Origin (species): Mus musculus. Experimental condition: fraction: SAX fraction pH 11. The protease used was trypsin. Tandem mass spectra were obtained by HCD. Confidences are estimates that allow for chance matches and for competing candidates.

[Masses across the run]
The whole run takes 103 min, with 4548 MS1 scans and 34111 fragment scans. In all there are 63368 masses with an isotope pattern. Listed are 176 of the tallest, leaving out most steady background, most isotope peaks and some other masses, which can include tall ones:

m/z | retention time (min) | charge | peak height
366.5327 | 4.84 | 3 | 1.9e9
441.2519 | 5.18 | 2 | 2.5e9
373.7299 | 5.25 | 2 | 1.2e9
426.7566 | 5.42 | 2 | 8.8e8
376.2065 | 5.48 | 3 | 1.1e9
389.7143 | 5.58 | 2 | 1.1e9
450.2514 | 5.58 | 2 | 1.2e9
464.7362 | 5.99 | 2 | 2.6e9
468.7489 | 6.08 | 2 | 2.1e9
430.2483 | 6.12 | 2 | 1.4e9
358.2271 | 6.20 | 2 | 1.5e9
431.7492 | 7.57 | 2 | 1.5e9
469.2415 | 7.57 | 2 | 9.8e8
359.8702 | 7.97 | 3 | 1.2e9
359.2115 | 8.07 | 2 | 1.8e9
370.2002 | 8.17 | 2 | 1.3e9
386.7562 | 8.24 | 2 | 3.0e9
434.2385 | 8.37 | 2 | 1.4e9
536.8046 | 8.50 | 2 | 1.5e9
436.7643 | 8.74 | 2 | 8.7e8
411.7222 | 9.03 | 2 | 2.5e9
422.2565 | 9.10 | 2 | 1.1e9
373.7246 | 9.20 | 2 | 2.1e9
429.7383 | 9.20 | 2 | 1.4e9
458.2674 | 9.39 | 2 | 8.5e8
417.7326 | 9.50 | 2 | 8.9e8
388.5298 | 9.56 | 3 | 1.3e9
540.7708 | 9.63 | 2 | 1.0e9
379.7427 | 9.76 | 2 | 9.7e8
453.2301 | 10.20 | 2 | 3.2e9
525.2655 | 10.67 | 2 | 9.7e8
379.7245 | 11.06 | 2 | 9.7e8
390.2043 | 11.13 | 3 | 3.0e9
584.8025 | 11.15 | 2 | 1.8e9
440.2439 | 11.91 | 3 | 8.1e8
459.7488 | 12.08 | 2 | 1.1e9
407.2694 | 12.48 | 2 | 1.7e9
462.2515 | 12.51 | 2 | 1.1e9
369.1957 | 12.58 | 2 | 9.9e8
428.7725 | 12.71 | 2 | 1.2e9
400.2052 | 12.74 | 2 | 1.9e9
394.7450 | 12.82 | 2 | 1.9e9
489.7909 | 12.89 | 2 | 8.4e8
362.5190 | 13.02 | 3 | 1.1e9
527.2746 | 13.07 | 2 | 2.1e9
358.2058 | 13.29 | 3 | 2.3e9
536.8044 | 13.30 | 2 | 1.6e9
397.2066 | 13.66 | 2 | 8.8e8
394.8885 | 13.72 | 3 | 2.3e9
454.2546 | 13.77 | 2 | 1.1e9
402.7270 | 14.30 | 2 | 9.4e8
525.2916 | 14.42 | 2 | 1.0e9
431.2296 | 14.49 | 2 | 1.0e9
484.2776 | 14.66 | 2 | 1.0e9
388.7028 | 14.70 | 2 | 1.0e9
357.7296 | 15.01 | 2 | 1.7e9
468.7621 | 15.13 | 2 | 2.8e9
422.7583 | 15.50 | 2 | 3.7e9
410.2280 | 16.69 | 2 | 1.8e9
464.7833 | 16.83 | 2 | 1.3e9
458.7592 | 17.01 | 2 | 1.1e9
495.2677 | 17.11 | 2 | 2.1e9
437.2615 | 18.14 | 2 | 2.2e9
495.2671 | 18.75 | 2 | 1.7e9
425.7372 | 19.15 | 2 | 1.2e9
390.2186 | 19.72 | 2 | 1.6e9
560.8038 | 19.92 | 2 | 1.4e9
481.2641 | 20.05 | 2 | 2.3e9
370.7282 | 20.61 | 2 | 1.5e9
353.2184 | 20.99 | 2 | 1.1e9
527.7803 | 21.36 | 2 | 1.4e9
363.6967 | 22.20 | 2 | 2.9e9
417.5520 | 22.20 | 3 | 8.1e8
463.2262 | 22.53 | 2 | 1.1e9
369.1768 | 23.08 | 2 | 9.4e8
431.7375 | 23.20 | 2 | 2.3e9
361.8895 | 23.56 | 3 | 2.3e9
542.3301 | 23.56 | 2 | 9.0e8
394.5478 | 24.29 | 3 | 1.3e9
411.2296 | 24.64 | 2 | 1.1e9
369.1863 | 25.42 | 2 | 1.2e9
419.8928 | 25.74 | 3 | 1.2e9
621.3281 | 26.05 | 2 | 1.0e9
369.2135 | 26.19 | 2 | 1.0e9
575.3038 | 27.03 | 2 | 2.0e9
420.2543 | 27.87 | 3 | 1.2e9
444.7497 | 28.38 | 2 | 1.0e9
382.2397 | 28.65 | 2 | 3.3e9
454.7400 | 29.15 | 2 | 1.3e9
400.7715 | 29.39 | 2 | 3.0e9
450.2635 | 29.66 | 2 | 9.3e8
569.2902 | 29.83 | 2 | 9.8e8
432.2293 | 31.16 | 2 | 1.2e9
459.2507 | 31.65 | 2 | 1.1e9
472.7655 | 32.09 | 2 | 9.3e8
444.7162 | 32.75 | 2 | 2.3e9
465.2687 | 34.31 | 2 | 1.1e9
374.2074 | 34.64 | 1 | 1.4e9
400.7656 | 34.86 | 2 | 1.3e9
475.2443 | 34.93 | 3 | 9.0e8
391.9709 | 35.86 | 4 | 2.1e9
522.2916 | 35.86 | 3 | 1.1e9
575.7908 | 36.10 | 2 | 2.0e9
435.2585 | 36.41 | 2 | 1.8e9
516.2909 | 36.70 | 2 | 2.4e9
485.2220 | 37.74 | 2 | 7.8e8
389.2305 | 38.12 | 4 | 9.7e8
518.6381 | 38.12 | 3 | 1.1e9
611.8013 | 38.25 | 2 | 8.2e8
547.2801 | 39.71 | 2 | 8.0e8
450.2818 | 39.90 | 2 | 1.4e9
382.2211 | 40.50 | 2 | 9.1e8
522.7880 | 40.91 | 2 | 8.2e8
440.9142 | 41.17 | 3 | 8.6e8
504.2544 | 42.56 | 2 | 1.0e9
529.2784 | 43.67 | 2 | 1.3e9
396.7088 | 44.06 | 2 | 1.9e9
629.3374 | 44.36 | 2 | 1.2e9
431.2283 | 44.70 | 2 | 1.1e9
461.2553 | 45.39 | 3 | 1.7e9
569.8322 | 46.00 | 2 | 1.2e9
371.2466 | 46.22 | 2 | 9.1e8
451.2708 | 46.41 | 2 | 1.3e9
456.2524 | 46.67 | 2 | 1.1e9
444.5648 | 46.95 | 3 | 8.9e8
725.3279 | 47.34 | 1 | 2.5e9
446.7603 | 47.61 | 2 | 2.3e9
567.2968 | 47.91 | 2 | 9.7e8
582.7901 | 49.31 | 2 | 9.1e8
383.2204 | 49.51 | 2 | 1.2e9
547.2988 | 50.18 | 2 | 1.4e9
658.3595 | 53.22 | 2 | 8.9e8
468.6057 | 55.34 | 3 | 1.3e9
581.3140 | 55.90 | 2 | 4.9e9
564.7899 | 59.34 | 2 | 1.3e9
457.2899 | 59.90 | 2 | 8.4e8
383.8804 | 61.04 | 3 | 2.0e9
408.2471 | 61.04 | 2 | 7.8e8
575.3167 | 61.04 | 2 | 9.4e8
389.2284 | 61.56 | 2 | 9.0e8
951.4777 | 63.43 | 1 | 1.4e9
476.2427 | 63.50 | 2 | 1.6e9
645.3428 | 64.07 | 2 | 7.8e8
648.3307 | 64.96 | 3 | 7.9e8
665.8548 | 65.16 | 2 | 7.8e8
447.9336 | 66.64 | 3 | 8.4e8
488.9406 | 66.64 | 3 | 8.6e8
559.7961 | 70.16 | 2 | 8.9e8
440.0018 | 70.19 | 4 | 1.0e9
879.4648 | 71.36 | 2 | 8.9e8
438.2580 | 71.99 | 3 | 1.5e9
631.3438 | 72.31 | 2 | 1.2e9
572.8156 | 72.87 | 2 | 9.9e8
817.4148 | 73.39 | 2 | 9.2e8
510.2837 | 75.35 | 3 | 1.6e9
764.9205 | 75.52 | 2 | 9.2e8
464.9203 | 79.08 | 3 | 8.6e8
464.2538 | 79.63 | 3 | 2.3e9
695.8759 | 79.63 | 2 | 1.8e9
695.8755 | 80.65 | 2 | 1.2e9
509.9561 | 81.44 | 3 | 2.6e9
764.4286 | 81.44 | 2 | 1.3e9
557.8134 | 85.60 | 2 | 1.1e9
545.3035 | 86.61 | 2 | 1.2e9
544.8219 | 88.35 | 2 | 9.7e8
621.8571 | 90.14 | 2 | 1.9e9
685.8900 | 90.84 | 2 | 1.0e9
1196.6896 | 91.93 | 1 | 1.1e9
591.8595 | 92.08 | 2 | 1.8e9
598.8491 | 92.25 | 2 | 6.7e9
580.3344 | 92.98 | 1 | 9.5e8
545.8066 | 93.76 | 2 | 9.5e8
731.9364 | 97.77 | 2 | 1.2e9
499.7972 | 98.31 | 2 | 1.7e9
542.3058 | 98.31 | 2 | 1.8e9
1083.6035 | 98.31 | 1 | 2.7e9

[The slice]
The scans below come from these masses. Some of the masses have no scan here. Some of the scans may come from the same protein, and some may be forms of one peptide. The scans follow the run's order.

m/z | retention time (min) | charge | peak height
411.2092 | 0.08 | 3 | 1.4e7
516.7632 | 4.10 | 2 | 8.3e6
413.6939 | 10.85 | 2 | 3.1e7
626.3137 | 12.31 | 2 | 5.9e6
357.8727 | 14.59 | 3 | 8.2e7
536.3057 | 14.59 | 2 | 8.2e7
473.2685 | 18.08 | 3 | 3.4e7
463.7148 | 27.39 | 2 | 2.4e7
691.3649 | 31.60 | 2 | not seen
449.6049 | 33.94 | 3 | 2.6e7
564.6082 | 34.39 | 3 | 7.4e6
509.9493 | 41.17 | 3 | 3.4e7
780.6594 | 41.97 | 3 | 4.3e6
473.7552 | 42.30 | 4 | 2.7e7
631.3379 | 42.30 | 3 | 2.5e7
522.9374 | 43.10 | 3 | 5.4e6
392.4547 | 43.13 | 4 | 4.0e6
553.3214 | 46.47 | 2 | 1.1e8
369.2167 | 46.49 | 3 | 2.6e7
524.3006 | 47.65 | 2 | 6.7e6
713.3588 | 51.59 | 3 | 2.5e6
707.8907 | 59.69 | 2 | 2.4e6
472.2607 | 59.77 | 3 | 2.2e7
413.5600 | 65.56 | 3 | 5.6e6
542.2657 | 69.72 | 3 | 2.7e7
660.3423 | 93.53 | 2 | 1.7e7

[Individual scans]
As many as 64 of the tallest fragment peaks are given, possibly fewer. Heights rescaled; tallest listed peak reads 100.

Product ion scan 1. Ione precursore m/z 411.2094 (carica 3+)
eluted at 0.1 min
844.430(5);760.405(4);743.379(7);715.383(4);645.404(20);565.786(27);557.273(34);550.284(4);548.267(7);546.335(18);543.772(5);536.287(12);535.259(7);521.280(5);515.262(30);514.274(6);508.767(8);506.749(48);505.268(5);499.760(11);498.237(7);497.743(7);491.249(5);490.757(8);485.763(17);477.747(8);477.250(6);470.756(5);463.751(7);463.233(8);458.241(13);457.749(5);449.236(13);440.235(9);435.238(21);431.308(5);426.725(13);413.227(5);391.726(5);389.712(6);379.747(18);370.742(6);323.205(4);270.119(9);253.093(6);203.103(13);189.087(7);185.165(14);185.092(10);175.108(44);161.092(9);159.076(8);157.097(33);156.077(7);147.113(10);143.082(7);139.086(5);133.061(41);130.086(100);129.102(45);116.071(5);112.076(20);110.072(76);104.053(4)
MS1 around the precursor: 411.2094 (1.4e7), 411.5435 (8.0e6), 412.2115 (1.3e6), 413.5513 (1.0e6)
Candidate: TTSTTRRGTHN [very likely]
Identified fragments: 110.072 immonium H, 133.061 y1, 175.108 a2, 185.092 b2-H2O, 203.103 b2, 253.093 y2-NH3, 270.119 y2, 463.233 y8-NH3^2, 506.749 y9-NH3^2, 515.262 y9^2, 550.284 b10^2, 557.273 y10-NH3^2, 565.786 y10^2, 844.430 b8-NH3

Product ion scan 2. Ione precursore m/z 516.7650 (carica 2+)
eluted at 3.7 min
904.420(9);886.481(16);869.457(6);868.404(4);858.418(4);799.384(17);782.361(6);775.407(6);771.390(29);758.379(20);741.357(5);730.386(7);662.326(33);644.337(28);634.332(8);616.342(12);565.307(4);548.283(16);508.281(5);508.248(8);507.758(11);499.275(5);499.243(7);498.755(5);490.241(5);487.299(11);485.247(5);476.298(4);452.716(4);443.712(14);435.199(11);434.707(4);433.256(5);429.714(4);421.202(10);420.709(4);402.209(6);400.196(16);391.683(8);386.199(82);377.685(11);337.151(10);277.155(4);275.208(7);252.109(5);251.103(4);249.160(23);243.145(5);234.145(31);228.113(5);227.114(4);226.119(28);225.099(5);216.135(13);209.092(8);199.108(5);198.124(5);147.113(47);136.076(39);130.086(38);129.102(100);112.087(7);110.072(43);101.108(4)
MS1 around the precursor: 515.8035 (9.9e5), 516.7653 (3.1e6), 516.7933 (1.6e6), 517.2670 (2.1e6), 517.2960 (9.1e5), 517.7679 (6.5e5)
Candidate: YIRDNHSK [near certain]
Identified fragments: 101.108 immonium K, 110.072 immonium H, 112.087 immonium R-NH3, 129.102 y1-H2O, 130.086 y1-NH3, 136.076 immonium Y, 147.113 y1, 216.135 y2-H2O, 225.099 HS internal, 234.145 y2, 249.160 a2, 252.109 NH internal, 277.155 b2, 391.683 b6-NH3^2, 400.196 b6^2, 433.256 b3, 434.707 b7-H2O^2, 435.199 b7-NH3^2, 443.712 b7^2, 485.247 y4, 507.758 parent-H2O^2, 508.248 parent-NH3^2, 548.283 b4, 634.332 a5, 662.326 b5, 771.390 a6, 782.361 b6-NH3, 799.384 b6, 868.404 b7-H2O, 869.457 y7

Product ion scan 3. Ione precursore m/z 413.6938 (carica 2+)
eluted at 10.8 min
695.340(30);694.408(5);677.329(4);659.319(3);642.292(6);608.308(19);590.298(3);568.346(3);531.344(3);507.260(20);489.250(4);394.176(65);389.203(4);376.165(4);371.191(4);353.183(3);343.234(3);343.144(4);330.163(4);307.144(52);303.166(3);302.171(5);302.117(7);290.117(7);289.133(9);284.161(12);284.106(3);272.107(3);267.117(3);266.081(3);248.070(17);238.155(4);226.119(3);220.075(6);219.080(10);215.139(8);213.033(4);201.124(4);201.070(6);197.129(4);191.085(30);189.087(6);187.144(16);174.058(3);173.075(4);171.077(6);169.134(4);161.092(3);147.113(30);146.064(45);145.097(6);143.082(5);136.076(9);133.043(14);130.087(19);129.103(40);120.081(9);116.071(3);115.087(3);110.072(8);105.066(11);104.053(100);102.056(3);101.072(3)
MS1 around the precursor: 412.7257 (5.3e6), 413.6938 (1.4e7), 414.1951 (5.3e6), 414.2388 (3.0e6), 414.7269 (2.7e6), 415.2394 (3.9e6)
Candidate: MSTLSC[+57.0215]K [near certain]
Identified fragments: 104.053 immonium M, 129.103 y1-H2O, 130.087 y1-NH3, 133.043 immonium C(cam), 147.113 y1, 161.092 ST-CO internal, 171.077 ST-H2O internal, 187.144 TL-CO internal, 189.087 ST internal, 191.085 a2, 197.129 TL-H2O internal, 201.070 b2-H2O, 201.124 LS internal, 215.139 TL internal, 219.080 b2, 220.075 SC[+57.0215]-CO internal, 248.070 SC[+57.0215] internal, 284.161 STL-H2O internal, 289.133 y2-H2O, 290.117 y2-NH3, 302.117 b3-H2O, 302.171 STL internal, 307.144 y2, 376.165 y3-H2O, 389.203 STLS internal, 394.176 y3, 489.250 y4-H2O, 507.260 y4, 590.298 y5-H2O, 608.308 y5, 677.329 y6-H2O, 695.340 y6

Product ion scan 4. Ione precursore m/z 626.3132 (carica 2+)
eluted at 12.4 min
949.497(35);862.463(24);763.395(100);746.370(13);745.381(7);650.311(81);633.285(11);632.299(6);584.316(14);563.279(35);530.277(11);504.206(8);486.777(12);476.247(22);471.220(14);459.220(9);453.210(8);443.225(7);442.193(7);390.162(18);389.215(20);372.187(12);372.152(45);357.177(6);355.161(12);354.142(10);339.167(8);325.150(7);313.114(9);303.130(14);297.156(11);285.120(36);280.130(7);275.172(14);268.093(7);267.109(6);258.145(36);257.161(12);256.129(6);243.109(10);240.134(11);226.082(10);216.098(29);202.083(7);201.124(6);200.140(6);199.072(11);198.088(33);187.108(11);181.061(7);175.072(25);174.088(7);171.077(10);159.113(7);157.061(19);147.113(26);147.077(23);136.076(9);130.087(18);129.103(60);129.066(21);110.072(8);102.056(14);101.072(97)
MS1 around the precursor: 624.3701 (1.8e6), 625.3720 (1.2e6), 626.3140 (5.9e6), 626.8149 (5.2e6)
Candidate: SSQSVLSSSNQK [likely]
Identified fragments: 101.072 immonium Q, 129.103 y1-H2O, 130.087 y1-NH3, 147.077 a2, 147.113 y1, 157.061 b2-H2O, 159.113 SV-CO internal, 174.088 SN-CO internal, 175.072 b2, 187.108 SV internal, 198.088 SQ-H2O internal, 201.124 LS internal, 202.083 SN internal, 216.098 SQ internal, 243.109 NQ internal, 257.161 y2-H2O, 258.145 y2-NH3, 275.172 y2, 285.120 b3-H2O, 303.130 b3, 372.152 b4-H2O, 372.187 y3-NH3, 389.215 y3, 390.162 b4, 459.220 y4-NH3, 471.220 b5-H2O, 476.247 y4, 530.277 y10-H2O^2, 563.279 y5, 632.299 y6-H2O, 633.285 y6-NH3, 650.311 y6, 745.381 y7-H2O, 746.370 y7-NH3, 763.395 y7, 862.463 y8, 949.497 y9

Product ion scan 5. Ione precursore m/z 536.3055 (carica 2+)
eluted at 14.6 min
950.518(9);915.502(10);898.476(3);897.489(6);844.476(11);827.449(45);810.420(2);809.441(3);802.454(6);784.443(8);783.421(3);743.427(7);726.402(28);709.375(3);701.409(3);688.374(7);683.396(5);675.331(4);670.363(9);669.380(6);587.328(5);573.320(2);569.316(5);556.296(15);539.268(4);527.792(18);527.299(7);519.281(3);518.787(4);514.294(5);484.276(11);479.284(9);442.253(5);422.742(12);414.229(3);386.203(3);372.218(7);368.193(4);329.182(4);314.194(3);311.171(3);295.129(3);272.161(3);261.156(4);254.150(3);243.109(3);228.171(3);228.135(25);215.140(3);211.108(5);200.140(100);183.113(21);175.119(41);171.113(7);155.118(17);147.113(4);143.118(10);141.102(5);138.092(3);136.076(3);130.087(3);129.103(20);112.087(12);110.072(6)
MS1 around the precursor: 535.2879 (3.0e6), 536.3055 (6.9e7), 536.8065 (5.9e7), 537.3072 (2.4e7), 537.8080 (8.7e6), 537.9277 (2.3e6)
Candidate: NLTGLNQRR [near certain]
Identified fragments: 112.087 immonium R-NH3, 143.118 GL-CO internal, 171.113 GL internal, 175.119 y1, 200.140 a2, 211.108 b2-NH3, 215.140 LT internal, 228.135 b2, 243.109 NQ internal, 254.150 LTG-H2O internal, 272.161 LTG internal, 311.171 b3-H2O, 314.194 y2-NH3, 329.182 b3, 368.193 b4-H2O, 372.218 y6^2, 386.203 b4, 414.229 y7-NH3^2, 422.742 y7^2, 442.253 y3-NH3, 479.284 y8^2, 527.299 parent-H2O^2, 527.792 parent-NH3^2, 556.296 y4-NH3, 573.320 y4, 669.380 y5-NH3, 726.402 y6-NH3, 743.427 y6, 827.449 y7-NH3, 844.476 y7, 897.489 b8

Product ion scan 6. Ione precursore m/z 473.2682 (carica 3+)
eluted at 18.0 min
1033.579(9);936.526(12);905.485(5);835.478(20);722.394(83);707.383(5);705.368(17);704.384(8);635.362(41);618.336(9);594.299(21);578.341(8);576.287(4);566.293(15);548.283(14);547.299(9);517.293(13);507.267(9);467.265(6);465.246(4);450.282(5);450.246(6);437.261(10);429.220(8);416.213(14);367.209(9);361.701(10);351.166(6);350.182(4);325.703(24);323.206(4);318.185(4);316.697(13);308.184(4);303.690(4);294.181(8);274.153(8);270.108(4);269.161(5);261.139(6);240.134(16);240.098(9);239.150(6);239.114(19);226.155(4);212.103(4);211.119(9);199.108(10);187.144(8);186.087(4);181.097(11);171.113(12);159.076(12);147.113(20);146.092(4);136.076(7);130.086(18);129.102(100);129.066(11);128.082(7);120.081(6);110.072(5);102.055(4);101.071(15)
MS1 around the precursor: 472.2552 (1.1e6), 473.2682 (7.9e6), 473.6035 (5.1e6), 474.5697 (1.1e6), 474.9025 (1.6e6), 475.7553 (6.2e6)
Candidate: QQKPTLSGQRFK [near certain]
Identified fragments: 101.071 a1, 120.081 immonium F, 129.102 y1-H2O, 130.086 y1-NH3, 147.113 y1, 171.113 PT-CO internal, 181.097 PT-H2O internal, 186.087 GQ internal, 199.108 PT internal, 226.155 KP internal, 239.114 b2-H2O, 240.098 b2-NH3, 294.181 y2, 318.185 y5^2, 361.701 y6^2, 367.209 b3-H2O, 429.220 SGQR internal, 450.282 y3, 465.246 b4-NH3, 467.265 parent-H2O^3, 517.293 y9^2, 566.293 b5-NH3, 578.341 y4, 618.336 y5-NH3, 635.362 y5, 704.384 y6-H2O, 705.368 y6-NH3, 722.394 y6, 835.478 y7, 936.526 y8, 1033.579 y9

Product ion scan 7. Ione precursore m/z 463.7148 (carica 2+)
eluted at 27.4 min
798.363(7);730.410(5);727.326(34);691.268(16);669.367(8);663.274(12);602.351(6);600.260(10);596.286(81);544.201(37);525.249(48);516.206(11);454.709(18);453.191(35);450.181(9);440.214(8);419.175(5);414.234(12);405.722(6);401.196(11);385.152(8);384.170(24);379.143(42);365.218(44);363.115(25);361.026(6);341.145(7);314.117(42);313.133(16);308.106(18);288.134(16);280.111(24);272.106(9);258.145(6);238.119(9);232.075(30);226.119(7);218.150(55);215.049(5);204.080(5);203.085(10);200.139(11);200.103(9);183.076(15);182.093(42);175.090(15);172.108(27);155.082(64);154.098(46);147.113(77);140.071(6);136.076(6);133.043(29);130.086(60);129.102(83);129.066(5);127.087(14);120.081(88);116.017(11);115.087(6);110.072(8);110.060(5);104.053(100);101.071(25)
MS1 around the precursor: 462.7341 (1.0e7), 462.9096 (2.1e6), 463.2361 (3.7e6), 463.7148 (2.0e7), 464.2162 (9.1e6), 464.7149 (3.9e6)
Candidate: QAMAC[+57.0215]FAK [near certain]
Identified fragments: 101.071 a1, 104.053 immonium M, 120.081 immonium F, 129.102 y1-H2O, 130.086 y1-NH3, 133.043 immonium C(cam), 147.113 y1, 172.108 a2, 175.090 AM-CO internal, 182.093 b2-H2O, 183.076 b2-NH3, 200.103 b2, 200.139 y2-H2O, 203.085 AM internal, 204.080 AC[+57.0215]-CO internal, 218.150 y2, 232.075 AC[+57.0215] internal, 280.111 C[+57.0215]F-CO internal, 308.106 C[+57.0215]F internal, 313.133 b3-H2O, 314.117 b3-NH3, 363.115 MAC[+57.0215] internal, 365.218 y3, 379.143 AC[+57.0215]F internal, 384.170 b4-H2O, 385.152 b4-NH3, 450.181 AC[+57.0215]FA internal, 454.709 parent-H2O^2, 525.249 y4, 544.201 b5-H2O, 596.286 y5, 691.268 b6-H2O, 727.326 y6, 798.363 y7

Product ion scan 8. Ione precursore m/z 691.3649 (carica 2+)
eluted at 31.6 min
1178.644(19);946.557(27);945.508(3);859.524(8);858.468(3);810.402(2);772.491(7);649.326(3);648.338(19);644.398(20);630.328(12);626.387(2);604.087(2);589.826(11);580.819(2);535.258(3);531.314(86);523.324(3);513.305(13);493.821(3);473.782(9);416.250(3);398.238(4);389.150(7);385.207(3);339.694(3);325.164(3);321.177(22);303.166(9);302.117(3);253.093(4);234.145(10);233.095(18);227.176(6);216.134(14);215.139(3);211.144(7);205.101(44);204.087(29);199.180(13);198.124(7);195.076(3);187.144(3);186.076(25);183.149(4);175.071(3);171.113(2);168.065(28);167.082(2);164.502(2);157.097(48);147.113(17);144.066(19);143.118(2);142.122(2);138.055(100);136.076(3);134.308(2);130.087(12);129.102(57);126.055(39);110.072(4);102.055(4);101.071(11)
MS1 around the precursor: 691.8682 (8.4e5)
Candidate: TMSSKLPLSSK plus O-linked sugar of composition HexNAc1 (+203.079 Da), site not determined [very likely]
Identified fragments: 129.102 y1-H2O, 130.087 y1-NH3, 138.055 HexNAc fragment oxonium, 144.066 HexNAc fragment oxonium, 147.113 y1, 168.065 HexNAc-2H2O oxonium, 175.071 SS internal, 183.149 LP-CO internal, 186.076 HexNAc-H2O oxonium, 204.087 HexNAc oxonium, 205.101 a2, 211.144 LP internal, 216.134 y2-H2O, 233.095 b2, 234.145 y2, 302.117 b3-H2O, 303.166 y3-H2O, 321.177 y3, 385.207 PLSS internal, 389.150 b4-H2O, 416.250 y4-H2O, 473.782 y9^2, 513.305 y5-H2O, 531.314 y5, 535.258 b5, 589.826 Y0^2, 626.387 y6-H2O, 630.328 b6-H2O, 644.398 y6, 648.338 b6, 772.491 y7, 858.468 b8, 859.524 y8, 945.508 b9, 946.557 y9, 1178.644 Y0

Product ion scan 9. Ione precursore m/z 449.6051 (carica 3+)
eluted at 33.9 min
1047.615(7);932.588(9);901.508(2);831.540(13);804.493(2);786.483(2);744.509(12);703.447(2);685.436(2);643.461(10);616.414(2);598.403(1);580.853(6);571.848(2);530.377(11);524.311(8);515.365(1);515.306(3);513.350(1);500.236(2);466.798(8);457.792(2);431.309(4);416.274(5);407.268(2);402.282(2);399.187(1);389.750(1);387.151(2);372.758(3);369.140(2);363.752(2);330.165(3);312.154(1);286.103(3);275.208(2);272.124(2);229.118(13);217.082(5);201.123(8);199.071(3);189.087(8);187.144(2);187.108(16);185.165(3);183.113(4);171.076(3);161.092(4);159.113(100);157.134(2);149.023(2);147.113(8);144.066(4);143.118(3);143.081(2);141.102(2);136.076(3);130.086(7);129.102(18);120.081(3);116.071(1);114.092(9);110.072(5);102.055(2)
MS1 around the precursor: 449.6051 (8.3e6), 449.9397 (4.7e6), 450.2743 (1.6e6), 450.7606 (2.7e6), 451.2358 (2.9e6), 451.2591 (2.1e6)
Candidate: SVIDTSTIVRKK [near certain]
Identified fragments: 129.102 y1-H2O, 130.086 y1-NH3, 147.113 y1, 159.113 a2, 161.092 TS-CO internal, 171.076 TS-H2O internal, 187.108 b2, 189.087 TS internal, 199.071 DT-H2O internal, 201.123 ID-CO internal, 217.082 DT internal, 229.118 ID internal, 275.208 y2, 312.154 IDT-H2O internal, 330.165 IDT internal, 363.752 y6-H2O^2, 372.758 y6^2, 407.268 y7-H2O^2, 416.274 y7^2, 431.309 y3, 457.792 y8-H2O^2, 466.798 y8^2, 513.350 y4-NH3, 515.306 y9-H2O^2, 524.311 y9^2, 530.377 y4, 571.848 y10-H2O^2, 580.853 y10^2, 643.461 y5, 744.509 y6, 831.540 y7, 932.588 y8, 1047.615 y9

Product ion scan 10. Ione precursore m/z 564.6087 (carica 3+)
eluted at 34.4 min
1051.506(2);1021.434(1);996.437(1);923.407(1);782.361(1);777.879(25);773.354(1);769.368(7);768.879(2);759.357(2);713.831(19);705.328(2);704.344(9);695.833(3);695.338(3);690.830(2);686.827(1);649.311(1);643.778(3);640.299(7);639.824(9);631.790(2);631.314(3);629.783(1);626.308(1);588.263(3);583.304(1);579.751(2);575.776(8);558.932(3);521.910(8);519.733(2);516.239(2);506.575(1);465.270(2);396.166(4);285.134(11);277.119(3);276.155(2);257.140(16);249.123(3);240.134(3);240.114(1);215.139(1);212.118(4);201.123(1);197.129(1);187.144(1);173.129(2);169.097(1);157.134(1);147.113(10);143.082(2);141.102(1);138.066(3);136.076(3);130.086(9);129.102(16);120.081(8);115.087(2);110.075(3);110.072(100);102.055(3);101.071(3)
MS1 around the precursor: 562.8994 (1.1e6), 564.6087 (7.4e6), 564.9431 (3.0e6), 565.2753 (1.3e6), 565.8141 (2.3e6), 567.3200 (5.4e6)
Candidate: HFEARSC[+57.0215]MRQLEK [near certain]
Identified fragments: 101.071 immonium Q, 102.055 immonium E, 110.072 immonium H, 120.081 immonium F, 129.102 y1-H2O, 130.086 y1-NH3, 147.113 y1, 249.123 FE-CO internal, 257.140 a2, 276.155 y2, 277.119 FE internal, 285.134 b2, 396.166 b3-H2O, 558.932 parent-NH3^3, 579.751 b9-NH3^2, 588.263 b9^2, 631.314 y10-NH3^2, 639.824 y10^2, 643.778 b10-NH3^2, 695.338 y11-H2O^2, 695.833 y11-NH3^2, 704.344 y11^2, 768.879 y12-H2O^2, 769.368 y12-NH3^2, 773.354 b12^2, 777.879 y12^2, 1051.506 y8

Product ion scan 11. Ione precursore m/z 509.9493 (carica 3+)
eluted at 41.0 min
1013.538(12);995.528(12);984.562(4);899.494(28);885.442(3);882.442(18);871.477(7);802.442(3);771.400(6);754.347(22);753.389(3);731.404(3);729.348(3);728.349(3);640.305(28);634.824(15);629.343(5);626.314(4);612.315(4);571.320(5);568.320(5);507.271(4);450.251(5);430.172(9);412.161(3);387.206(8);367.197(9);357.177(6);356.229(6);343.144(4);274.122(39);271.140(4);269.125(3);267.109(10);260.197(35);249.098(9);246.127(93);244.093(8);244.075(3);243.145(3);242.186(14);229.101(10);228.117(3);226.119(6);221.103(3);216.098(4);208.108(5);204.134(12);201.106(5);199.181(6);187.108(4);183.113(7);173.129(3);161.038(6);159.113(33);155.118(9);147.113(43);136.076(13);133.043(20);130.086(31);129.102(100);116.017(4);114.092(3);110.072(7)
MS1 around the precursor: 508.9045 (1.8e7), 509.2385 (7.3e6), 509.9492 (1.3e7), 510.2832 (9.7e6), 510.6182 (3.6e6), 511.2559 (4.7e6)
Candidate: C[+57.0215]LIKNPAERADLK [near certain]
Identified fragments: 129.102 y1-H2O, 130.086 y1-NH3, 133.043 a1, 147.113 y1, 242.186 y2-H2O, 243.145 KN internal, 246.127 a2, 260.197 y2, 274.122 b2, 356.229 IKN internal, 387.206 b3, 450.251 y8^2, 507.271 y9^2, 571.320 y10^2, 612.315 b5-NH3, 626.314 b11-NH3^2, 629.343 b5, 634.824 b11^2, 640.305 PAERAD internal, 731.404 y6, 802.442 y7, 899.494 y8, 995.528 y9-H2O, 1013.538 y9

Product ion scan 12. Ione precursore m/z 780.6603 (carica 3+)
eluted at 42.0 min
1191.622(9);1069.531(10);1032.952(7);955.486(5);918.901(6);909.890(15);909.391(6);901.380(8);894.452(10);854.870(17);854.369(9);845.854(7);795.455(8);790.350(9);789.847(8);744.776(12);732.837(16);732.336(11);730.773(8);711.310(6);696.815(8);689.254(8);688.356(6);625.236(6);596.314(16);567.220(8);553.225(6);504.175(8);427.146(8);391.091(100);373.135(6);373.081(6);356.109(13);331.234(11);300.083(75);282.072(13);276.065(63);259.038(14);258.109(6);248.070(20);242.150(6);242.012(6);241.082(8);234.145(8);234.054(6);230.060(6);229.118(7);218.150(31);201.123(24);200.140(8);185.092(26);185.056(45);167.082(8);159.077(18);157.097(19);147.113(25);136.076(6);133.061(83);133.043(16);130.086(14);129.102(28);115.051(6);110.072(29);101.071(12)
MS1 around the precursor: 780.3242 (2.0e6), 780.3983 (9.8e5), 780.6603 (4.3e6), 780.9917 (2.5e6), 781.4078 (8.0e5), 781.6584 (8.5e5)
Candidate: not identified

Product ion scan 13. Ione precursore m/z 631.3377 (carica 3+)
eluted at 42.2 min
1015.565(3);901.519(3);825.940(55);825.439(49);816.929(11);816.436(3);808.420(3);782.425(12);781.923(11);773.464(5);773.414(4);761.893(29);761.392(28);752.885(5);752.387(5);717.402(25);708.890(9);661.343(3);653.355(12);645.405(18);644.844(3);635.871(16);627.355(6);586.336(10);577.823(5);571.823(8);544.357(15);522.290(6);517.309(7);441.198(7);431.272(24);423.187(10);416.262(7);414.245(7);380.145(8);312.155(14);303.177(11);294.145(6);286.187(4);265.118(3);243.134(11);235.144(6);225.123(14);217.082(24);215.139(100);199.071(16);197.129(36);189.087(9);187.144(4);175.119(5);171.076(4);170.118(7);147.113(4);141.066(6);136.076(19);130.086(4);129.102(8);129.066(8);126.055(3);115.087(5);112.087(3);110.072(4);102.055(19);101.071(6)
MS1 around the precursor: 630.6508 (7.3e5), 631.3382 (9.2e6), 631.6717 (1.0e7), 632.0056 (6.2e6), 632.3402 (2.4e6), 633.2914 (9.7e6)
Candidate: ELSEYVRNQQTIGARK [near certain]
Identified fragments: 101.071 immonium Q, 102.055 a1, 112.087 immonium R-NH3, 129.066 GA internal, 129.102 y1-H2O, 130.086 y1-NH3, 136.076 immonium Y, 147.113 y1, 189.087 SE-CO internal, 199.071 SE-H2O internal, 215.139 a2, 217.082 SE internal, 225.123 b2-H2O, 243.134 b2, 286.187 y2-NH3, 312.155 b3-H2O, 380.145 SEY internal, 414.245 y4-NH3, 431.272 y4, 441.198 b4-H2O, 544.357 y5, 577.823 y10-NH3^2, 586.336 y10^2, 627.355 y11-NH3^2, 635.871 y11^2, 645.405 y6, 708.890 y12-NH3^2, 717.402 y12^2, 773.414 y13-NH3^2, 773.464 y7, 781.923 y13^2, 782.425 y13^2 iso1, 816.436 y14-H2O^2, 816.929 y14-NH3^2, 825.439 y14^2, 825.940 y14^2 iso1, 901.519 y8, 1015.565 y9

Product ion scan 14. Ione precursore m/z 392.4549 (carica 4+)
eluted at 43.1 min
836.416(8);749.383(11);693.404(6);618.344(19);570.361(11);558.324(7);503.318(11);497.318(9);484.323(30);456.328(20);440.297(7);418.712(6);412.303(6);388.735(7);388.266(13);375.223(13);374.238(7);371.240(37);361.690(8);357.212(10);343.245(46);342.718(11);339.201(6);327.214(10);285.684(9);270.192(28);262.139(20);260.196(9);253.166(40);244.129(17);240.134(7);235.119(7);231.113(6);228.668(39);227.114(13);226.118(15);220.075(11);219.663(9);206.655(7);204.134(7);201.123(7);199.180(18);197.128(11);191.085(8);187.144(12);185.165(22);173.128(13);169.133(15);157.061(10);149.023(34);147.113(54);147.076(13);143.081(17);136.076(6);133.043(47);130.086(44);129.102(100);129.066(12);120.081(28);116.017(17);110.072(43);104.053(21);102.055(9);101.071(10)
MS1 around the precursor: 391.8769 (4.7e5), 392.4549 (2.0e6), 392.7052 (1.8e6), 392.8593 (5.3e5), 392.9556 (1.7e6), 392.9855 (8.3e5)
Candidate: LRTIC[+57.0215]SSMDKLDK [near certain]
Identified fragments: 104.053 immonium M, 129.102 y1-H2O, 130.086 y1-NH3, 133.043 immonium C(cam), 147.113 y1, 244.129 y2-H2O, 253.166 b2-NH3, 262.139 y2, 270.192 b2, 343.245 a3, 357.212 y3-H2O, 371.240 b3, 375.223 y3, 418.712 y7^2, 456.328 a4, 484.323 b4, 503.318 y4, 618.344 y5, 749.383 y6, 836.416 y7

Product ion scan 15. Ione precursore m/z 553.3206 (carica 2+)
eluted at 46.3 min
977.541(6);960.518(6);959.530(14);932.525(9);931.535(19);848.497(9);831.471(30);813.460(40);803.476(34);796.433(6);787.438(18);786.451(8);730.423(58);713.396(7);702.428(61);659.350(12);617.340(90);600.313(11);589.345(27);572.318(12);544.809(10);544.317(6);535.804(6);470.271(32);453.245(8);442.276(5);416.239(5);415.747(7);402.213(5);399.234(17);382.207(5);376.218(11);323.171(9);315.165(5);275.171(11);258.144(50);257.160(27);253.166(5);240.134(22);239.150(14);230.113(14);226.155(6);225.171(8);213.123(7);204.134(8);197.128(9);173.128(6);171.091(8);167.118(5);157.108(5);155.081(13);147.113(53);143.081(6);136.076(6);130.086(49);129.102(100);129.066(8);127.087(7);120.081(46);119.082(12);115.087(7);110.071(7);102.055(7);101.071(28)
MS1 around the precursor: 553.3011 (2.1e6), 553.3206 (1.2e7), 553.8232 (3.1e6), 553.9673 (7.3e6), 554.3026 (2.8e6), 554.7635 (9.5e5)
Candidate: RLEAFLTQK [near certain]
Identified fragments: 101.071 immonium Q, 102.055 immonium E, 120.081 immonium F, 129.102 y1-H2O, 130.086 y1-NH3, 147.113 y1, 230.113 TQ internal, 253.166 b2-NH3, 257.160 y2-H2O, 258.144 y2-NH3, 275.171 y2, 376.218 y3, 382.207 b3-NH3, 399.234 b3, 416.239 b7^2, 442.276 a4, 453.245 b4-NH3, 470.271 b4, 544.317 parent-H2O^2, 544.809 parent-NH3^2, 589.345 a5, 600.313 b5-NH3, 617.340 b5, 702.428 a6, 713.396 b6-NH3, 730.423 b6, 803.476 a7, 813.460 b7-H2O, 831.471 b7, 931.535 a8, 959.530 b8

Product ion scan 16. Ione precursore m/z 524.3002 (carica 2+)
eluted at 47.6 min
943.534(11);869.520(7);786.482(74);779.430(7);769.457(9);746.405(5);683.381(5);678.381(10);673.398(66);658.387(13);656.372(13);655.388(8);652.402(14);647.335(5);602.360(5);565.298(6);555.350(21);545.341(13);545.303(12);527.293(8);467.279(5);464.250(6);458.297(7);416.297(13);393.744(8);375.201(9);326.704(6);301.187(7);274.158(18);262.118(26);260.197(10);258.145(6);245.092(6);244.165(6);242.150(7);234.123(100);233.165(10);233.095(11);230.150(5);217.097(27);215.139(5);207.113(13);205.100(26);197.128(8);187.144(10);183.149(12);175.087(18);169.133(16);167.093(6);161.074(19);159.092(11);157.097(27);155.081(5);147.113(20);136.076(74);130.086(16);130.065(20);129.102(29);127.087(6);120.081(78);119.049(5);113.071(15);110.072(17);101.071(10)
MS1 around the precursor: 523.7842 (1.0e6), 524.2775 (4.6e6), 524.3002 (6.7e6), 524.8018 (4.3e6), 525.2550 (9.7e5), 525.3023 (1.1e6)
Candidate: NFLQERLK [near certain]
Identified fragments: 101.071 immonium Q, 120.081 immonium F, 129.102 y1-H2O, 130.086 y1-NH3, 147.113 y1, 234.123 a2, 242.150 LQ internal, 245.092 b2-NH3, 260.197 y2, 262.118 b2, 375.201 b3, 393.744 y6^2, 416.297 y3, 467.279 y7^2, 527.293 LQER internal, 545.341 y4, 655.388 y5-H2O, 656.372 y5-NH3, 673.398 y5, 769.457 y6-NH3, 786.482 y6

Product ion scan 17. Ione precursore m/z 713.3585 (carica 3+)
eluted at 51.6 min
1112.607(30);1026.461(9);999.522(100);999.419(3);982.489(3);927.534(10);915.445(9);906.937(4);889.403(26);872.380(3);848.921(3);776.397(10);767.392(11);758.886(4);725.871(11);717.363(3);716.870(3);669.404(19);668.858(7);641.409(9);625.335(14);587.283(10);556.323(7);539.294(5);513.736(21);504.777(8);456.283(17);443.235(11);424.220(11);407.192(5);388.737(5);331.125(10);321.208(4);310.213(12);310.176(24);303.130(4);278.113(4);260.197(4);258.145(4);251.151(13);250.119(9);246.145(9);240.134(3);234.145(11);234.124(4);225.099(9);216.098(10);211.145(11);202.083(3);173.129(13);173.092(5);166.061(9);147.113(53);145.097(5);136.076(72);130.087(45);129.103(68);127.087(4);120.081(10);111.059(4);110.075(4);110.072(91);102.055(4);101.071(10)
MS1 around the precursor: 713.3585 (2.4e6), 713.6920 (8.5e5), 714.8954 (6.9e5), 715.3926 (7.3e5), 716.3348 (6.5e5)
Candidate: ASQRLISQDIHSNTYNYK [near certain]
Identified fragments: 101.071 immonium Q, 110.072 immonium H, 129.103 y1-H2O, 130.087 y1-NH3, 136.076 immonium Y, 147.113 y1, 202.083 SN internal, 216.098 SQ internal, 225.099 HS internal, 250.119 YN-CO internal, 251.151 IH internal, 278.113 YN internal, 303.130 SNT internal, 310.176 y2, 331.125 SQD internal, 407.192 y3-NH3, 424.220 y3, 443.235 b4, 513.736 y8^2, 539.294 b5-NH3, 556.323 b5, 587.283 y4, 625.335 b11^2, 641.409 a6, 668.858 b12^2, 669.404 b6, 716.870 b13-H2O^2, 717.363 b13-NH3^2, 725.871 b13^2, 767.392 b14-H2O^2, 776.397 b14^2, 848.921 b15-H2O^2, 872.380 y7-NH3, 889.403 y7, 982.489 b9-NH3, 999.522 b9, 1026.461 y8, 1112.607 b10

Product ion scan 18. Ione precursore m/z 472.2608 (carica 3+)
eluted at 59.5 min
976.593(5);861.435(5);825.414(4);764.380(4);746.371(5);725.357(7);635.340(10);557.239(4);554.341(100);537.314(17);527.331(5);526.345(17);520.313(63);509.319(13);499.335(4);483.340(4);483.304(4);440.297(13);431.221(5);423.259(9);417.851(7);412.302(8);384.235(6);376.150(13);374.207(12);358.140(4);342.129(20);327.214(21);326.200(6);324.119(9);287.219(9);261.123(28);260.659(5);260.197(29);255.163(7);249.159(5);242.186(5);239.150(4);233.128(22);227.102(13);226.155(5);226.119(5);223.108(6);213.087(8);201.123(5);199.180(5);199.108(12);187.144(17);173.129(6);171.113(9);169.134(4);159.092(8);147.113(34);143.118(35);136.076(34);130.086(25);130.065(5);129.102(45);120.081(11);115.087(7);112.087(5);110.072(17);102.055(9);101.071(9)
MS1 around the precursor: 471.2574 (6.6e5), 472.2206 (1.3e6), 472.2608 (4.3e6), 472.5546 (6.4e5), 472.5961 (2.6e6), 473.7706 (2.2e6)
Candidate: AVRLNPEDPYLK [near certain]
Identified fragments: 102.055 immonium E, 112.087 immonium R-NH3, 129.102 y1-H2O, 130.086 y1-NH3, 136.076 immonium Y, 143.118 a2, 147.113 y1, 171.113 b2, 199.108 PE-CO internal, 213.087 DP internal, 227.102 PE internal, 233.128 PY-CO internal, 242.186 y2-H2O, 260.197 y2, 260.659 y4^2, 261.123 PY internal, 324.119 PED-H2O internal, 326.200 b6^2, 327.214 b3, 342.129 PED internal, 374.207 PYL internal, 376.150 DPY internal, 384.235 RLN internal, 412.302 a4, 423.259 y3, 431.221 y7^2, 440.297 b4, 483.304 VRLN internal, 520.313 y4, 526.345 a5, 537.314 b5-NH3, 554.341 b5, 635.340 y5, 746.371 y6-H2O, 764.380 y6, 861.435 y7

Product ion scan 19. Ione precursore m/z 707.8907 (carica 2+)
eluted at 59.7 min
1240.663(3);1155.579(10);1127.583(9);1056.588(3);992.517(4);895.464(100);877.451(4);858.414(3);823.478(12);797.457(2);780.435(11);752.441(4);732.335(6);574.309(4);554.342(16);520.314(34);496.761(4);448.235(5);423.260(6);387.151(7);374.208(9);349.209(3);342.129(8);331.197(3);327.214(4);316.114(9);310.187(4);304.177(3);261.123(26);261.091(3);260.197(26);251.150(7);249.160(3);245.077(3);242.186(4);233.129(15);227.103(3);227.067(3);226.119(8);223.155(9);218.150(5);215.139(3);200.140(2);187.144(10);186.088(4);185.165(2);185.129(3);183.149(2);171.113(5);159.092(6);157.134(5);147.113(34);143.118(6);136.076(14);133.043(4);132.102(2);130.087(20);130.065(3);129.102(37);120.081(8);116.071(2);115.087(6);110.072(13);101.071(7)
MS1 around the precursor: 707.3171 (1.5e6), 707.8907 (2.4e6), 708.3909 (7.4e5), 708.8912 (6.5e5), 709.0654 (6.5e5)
Same neutral mass as scan 18, in a different charge state and at about the same time. Recurring here: scan 18's b2, b3, b5, y1, y2, y3 and y4.
Candidate: AVRLNPEDPYLK [near certain]
Identified fragments: 129.102 y1-H2O, 130.087 y1-NH3, 136.076 immonium Y, 143.118 a2, 147.113 y1, 171.113 b2, 227.067 ED-H2O internal, 227.103 PE internal, 233.129 PY-CO internal, 242.186 y2-H2O, 245.077 ED internal, 260.197 y2, 261.123 PY internal, 310.187 b3-NH3, 327.214 b3, 342.129 PED internal, 374.208 PYL internal, 423.260 y3, 448.235 b8^2, 496.761 b9^2, 520.314 y4, 554.342 b5, 752.441 a7, 780.435 b7, 877.451 b8-H2O, 895.464 b8, 992.517 b9, 1127.583 a10, 1155.579 b10

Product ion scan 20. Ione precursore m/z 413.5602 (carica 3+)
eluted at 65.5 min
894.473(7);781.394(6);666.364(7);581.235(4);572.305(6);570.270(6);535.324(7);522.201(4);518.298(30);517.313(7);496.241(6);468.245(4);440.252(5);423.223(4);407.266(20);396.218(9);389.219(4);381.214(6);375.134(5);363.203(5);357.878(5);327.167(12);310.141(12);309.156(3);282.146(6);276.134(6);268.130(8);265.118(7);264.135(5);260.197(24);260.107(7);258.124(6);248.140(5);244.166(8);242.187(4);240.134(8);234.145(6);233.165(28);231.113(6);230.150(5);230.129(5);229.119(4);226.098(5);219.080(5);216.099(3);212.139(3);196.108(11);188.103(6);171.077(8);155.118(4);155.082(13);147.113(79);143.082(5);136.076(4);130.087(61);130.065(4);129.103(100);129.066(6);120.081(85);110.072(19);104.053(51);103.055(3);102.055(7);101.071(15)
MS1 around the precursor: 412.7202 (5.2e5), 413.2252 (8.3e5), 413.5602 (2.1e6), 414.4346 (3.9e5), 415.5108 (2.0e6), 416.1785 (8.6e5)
Candidate: NTKLDMQFIK selected as M+1 [near certain]
Identified fragments: 101.071 immonium Q, 104.053 immonium M, 120.081 immonium F, 129.103 y1-H2O, 130.087 y1-NH3, 147.113 y1, 188.103 a2, 212.139 TK-H2O internal, 216.099 b2, 229.119 LD internal, 230.150 TK internal, 242.187 y2-H2O, 248.140 QF-CO internal, 260.107 MQ internal, 260.197 y2, 276.134 QF internal, 327.167 b3-NH3, 375.134 DMQ internal, 389.219 QFI internal, 407.266 y3, 440.252 b4-NH3, 517.313 y4-H2O, 518.298 y4-NH3, 522.201 DMQF internal, 535.324 y4, 572.305 b5, 666.364 y5, 781.394 y6, 894.473 y7

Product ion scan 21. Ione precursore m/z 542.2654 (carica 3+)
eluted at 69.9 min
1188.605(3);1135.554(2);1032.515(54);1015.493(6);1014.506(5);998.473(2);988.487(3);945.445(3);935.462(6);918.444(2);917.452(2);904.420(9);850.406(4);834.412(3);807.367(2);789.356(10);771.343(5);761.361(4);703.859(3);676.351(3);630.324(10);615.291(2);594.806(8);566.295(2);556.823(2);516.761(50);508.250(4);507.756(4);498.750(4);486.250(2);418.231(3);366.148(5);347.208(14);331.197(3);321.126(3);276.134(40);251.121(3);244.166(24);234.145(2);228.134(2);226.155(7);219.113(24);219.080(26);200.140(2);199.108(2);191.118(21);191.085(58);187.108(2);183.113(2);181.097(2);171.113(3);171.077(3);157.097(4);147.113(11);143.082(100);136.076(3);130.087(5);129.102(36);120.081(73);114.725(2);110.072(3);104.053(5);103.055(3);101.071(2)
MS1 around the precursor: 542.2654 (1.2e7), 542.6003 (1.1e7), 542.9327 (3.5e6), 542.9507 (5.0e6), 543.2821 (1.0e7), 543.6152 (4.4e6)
Candidate: SMFAGVPTMRESSPK [near certain]
Identified fragments: 104.053 immonium M, 120.081 immonium F, 129.102 y1-H2O, 130.087 y1-NH3, 147.113 y1, 157.097 y3-H2O^2, 171.113 PT-CO internal, 181.097 PT-H2O internal, 191.085 a2, 191.118 FA-CO internal, 199.108 PT internal, 219.080 b2, 219.113 FA internal, 226.155 y2-H2O, 228.134 AGV internal, 244.166 y2, 276.134 FAG internal, 331.197 y3, 366.148 b3, 418.231 y4, 486.250 PTMR internal, 507.756 y9-H2O^2, 508.250 y9-NH3^2, 516.761 y9^2, 566.295 y10^2, 594.806 y11^2, 615.291 PTMRE internal, 630.324 y12^2, 703.859 y13^2, 834.412 y7, 917.452 y8-H2O, 918.444 y8-NH3, 935.462 y8, 1014.506 y9-H2O, 1015.493 y9-NH3, 1032.515 y9, 1188.605 y11

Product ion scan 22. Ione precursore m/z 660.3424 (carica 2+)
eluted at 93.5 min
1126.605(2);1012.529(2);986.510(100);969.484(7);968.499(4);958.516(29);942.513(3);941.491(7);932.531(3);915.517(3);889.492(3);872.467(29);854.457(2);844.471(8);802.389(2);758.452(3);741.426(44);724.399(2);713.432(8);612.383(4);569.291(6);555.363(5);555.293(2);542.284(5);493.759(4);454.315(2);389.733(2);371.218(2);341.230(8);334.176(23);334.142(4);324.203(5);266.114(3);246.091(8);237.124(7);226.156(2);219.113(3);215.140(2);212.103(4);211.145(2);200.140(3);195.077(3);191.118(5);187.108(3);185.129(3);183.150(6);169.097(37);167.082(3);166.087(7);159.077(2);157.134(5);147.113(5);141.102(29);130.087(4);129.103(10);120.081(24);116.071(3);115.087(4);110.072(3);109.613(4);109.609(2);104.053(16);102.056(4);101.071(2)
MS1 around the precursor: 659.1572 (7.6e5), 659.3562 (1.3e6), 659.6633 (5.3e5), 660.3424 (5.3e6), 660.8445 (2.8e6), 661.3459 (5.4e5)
Candidate: ALRLTGEMNPAF [near certain]
Identified fragments: 102.056 immonium E, 104.053 immonium M, 120.081 immonium F, 141.102 PA-CO internal, 157.134 a2, 159.077 TG internal, 166.087 y1, 169.097 PA internal, 185.129 b2, 212.103 NP internal, 215.140 LT internal, 219.113 y2-H2O, 237.124 y2, 246.091 MN internal, 324.203 b3-NH3, 334.176 y3, 341.230 b3, 371.218 b7^2, 454.315 b4, 493.759 b9^2, 542.284 b10^2, 555.363 b5, 569.291 b11-NH3^2, 612.383 b6, 713.432 a7, 724.399 b7-NH3, 741.426 b7, 844.471 a8, 854.457 b8-H2O, 872.467 b8, 958.516 a9, 968.499 b9-H2O, 969.484 b9-NH3, 986.510 b9

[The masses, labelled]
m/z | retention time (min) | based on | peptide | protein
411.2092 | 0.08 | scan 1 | TTSTTRRGTHN | Krt7 (or a close relative)
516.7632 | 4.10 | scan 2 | YIRDNHSK | Mavs
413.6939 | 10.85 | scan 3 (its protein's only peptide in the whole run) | MSTLSC[+57.0215]K | Il18 (rests on one peptide)
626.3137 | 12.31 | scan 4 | SSQSVLSSSNQK (uncertain) | -
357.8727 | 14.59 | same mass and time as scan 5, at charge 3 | NLTGLNQRR | Coq9
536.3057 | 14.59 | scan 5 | NLTGLNQRR | Coq9
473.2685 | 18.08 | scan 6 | QQKPTLSGQRFK | Bzw1
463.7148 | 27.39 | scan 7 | QAMAC[+57.0215]FAK | Ifit1
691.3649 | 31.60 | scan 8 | TMSSKLPLSSK, carrying O-linked sugar of composition HexNAc1 (+203.079 Da) at an undetermined site | Mavs
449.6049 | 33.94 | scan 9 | SVIDTSTIVRKK | Strn
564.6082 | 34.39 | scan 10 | HFEARSC[+57.0215]MRQLEK | Dhcr24
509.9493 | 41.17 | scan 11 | C[+57.0215]LIKNPAERADLK | Map2k1 (or a close relative)
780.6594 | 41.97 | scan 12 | unassigned | -
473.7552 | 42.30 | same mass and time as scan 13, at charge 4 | ELSEYVRNQQTIGARK | Bzw1
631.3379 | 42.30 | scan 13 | ELSEYVRNQQTIGARK | Bzw1
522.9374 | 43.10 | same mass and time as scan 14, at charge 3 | LRTIC[+57.0215]SSMDKLDK | Hars2
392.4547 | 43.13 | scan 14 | LRTIC[+57.0215]SSMDKLDK | Hars2
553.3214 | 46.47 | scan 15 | RLEAFLTQK | Map2k1 (or a close relative)
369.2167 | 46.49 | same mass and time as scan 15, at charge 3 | RLEAFLTQK | Map2k1 (or a close relative)
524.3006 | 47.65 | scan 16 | NFLQERLK | Hars2
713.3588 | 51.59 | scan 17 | ASQRLISQDIHSNTYNYK | Nmd3
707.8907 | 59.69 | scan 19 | AVRLNPEDPYLK | Ifit1
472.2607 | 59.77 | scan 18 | AVRLNPEDPYLK | Ifit1
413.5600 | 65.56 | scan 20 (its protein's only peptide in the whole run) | NTKLDMQFIK selected as M+1 | Baiap2l2 (rests on one peptide)
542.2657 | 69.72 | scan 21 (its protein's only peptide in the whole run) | SMFAGVPTMRESSPK | Surf4 (rests on one peptide)
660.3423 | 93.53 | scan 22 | ALRLTGEMNPAF | Ifit1

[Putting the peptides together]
- Scans 2 and 8: 2 peptides of Mitochondrial antiviral-signaling protein (Mavs, Q8VCF0). These scans cover residues 11-18 and 298-308 of its 503 residues.
- Scans 6 and 13: 2 peptides of eIF5-mimic protein 2 (Bzw1, Q9CQC6). These scans cover residues 6-17 and 240-255 of its 419 residues.
- Scans 7, 18, 19 and 22: 3 peptides of Antiviral innate immune response effector IFIT1 (Ifit1, Q64282). These scans cover residues 156-163, 200-211 and 452-463 of its 463 residues.
- Scans 11 and 15: 2 peptides of Dual specificity mitogen-activated protein kinase kinase 1 (Map2k1, P31938). These scans cover residues 49-57 and 341-353 of its 393 residues. Each could also come from a close relative.
- Scans 14 and 16: 2 peptides of Histidine--tRNA ligase, mitochondrial (Hars2, Q99KK9). These scans cover residues 231-243 and 419-426 of its 505 residues.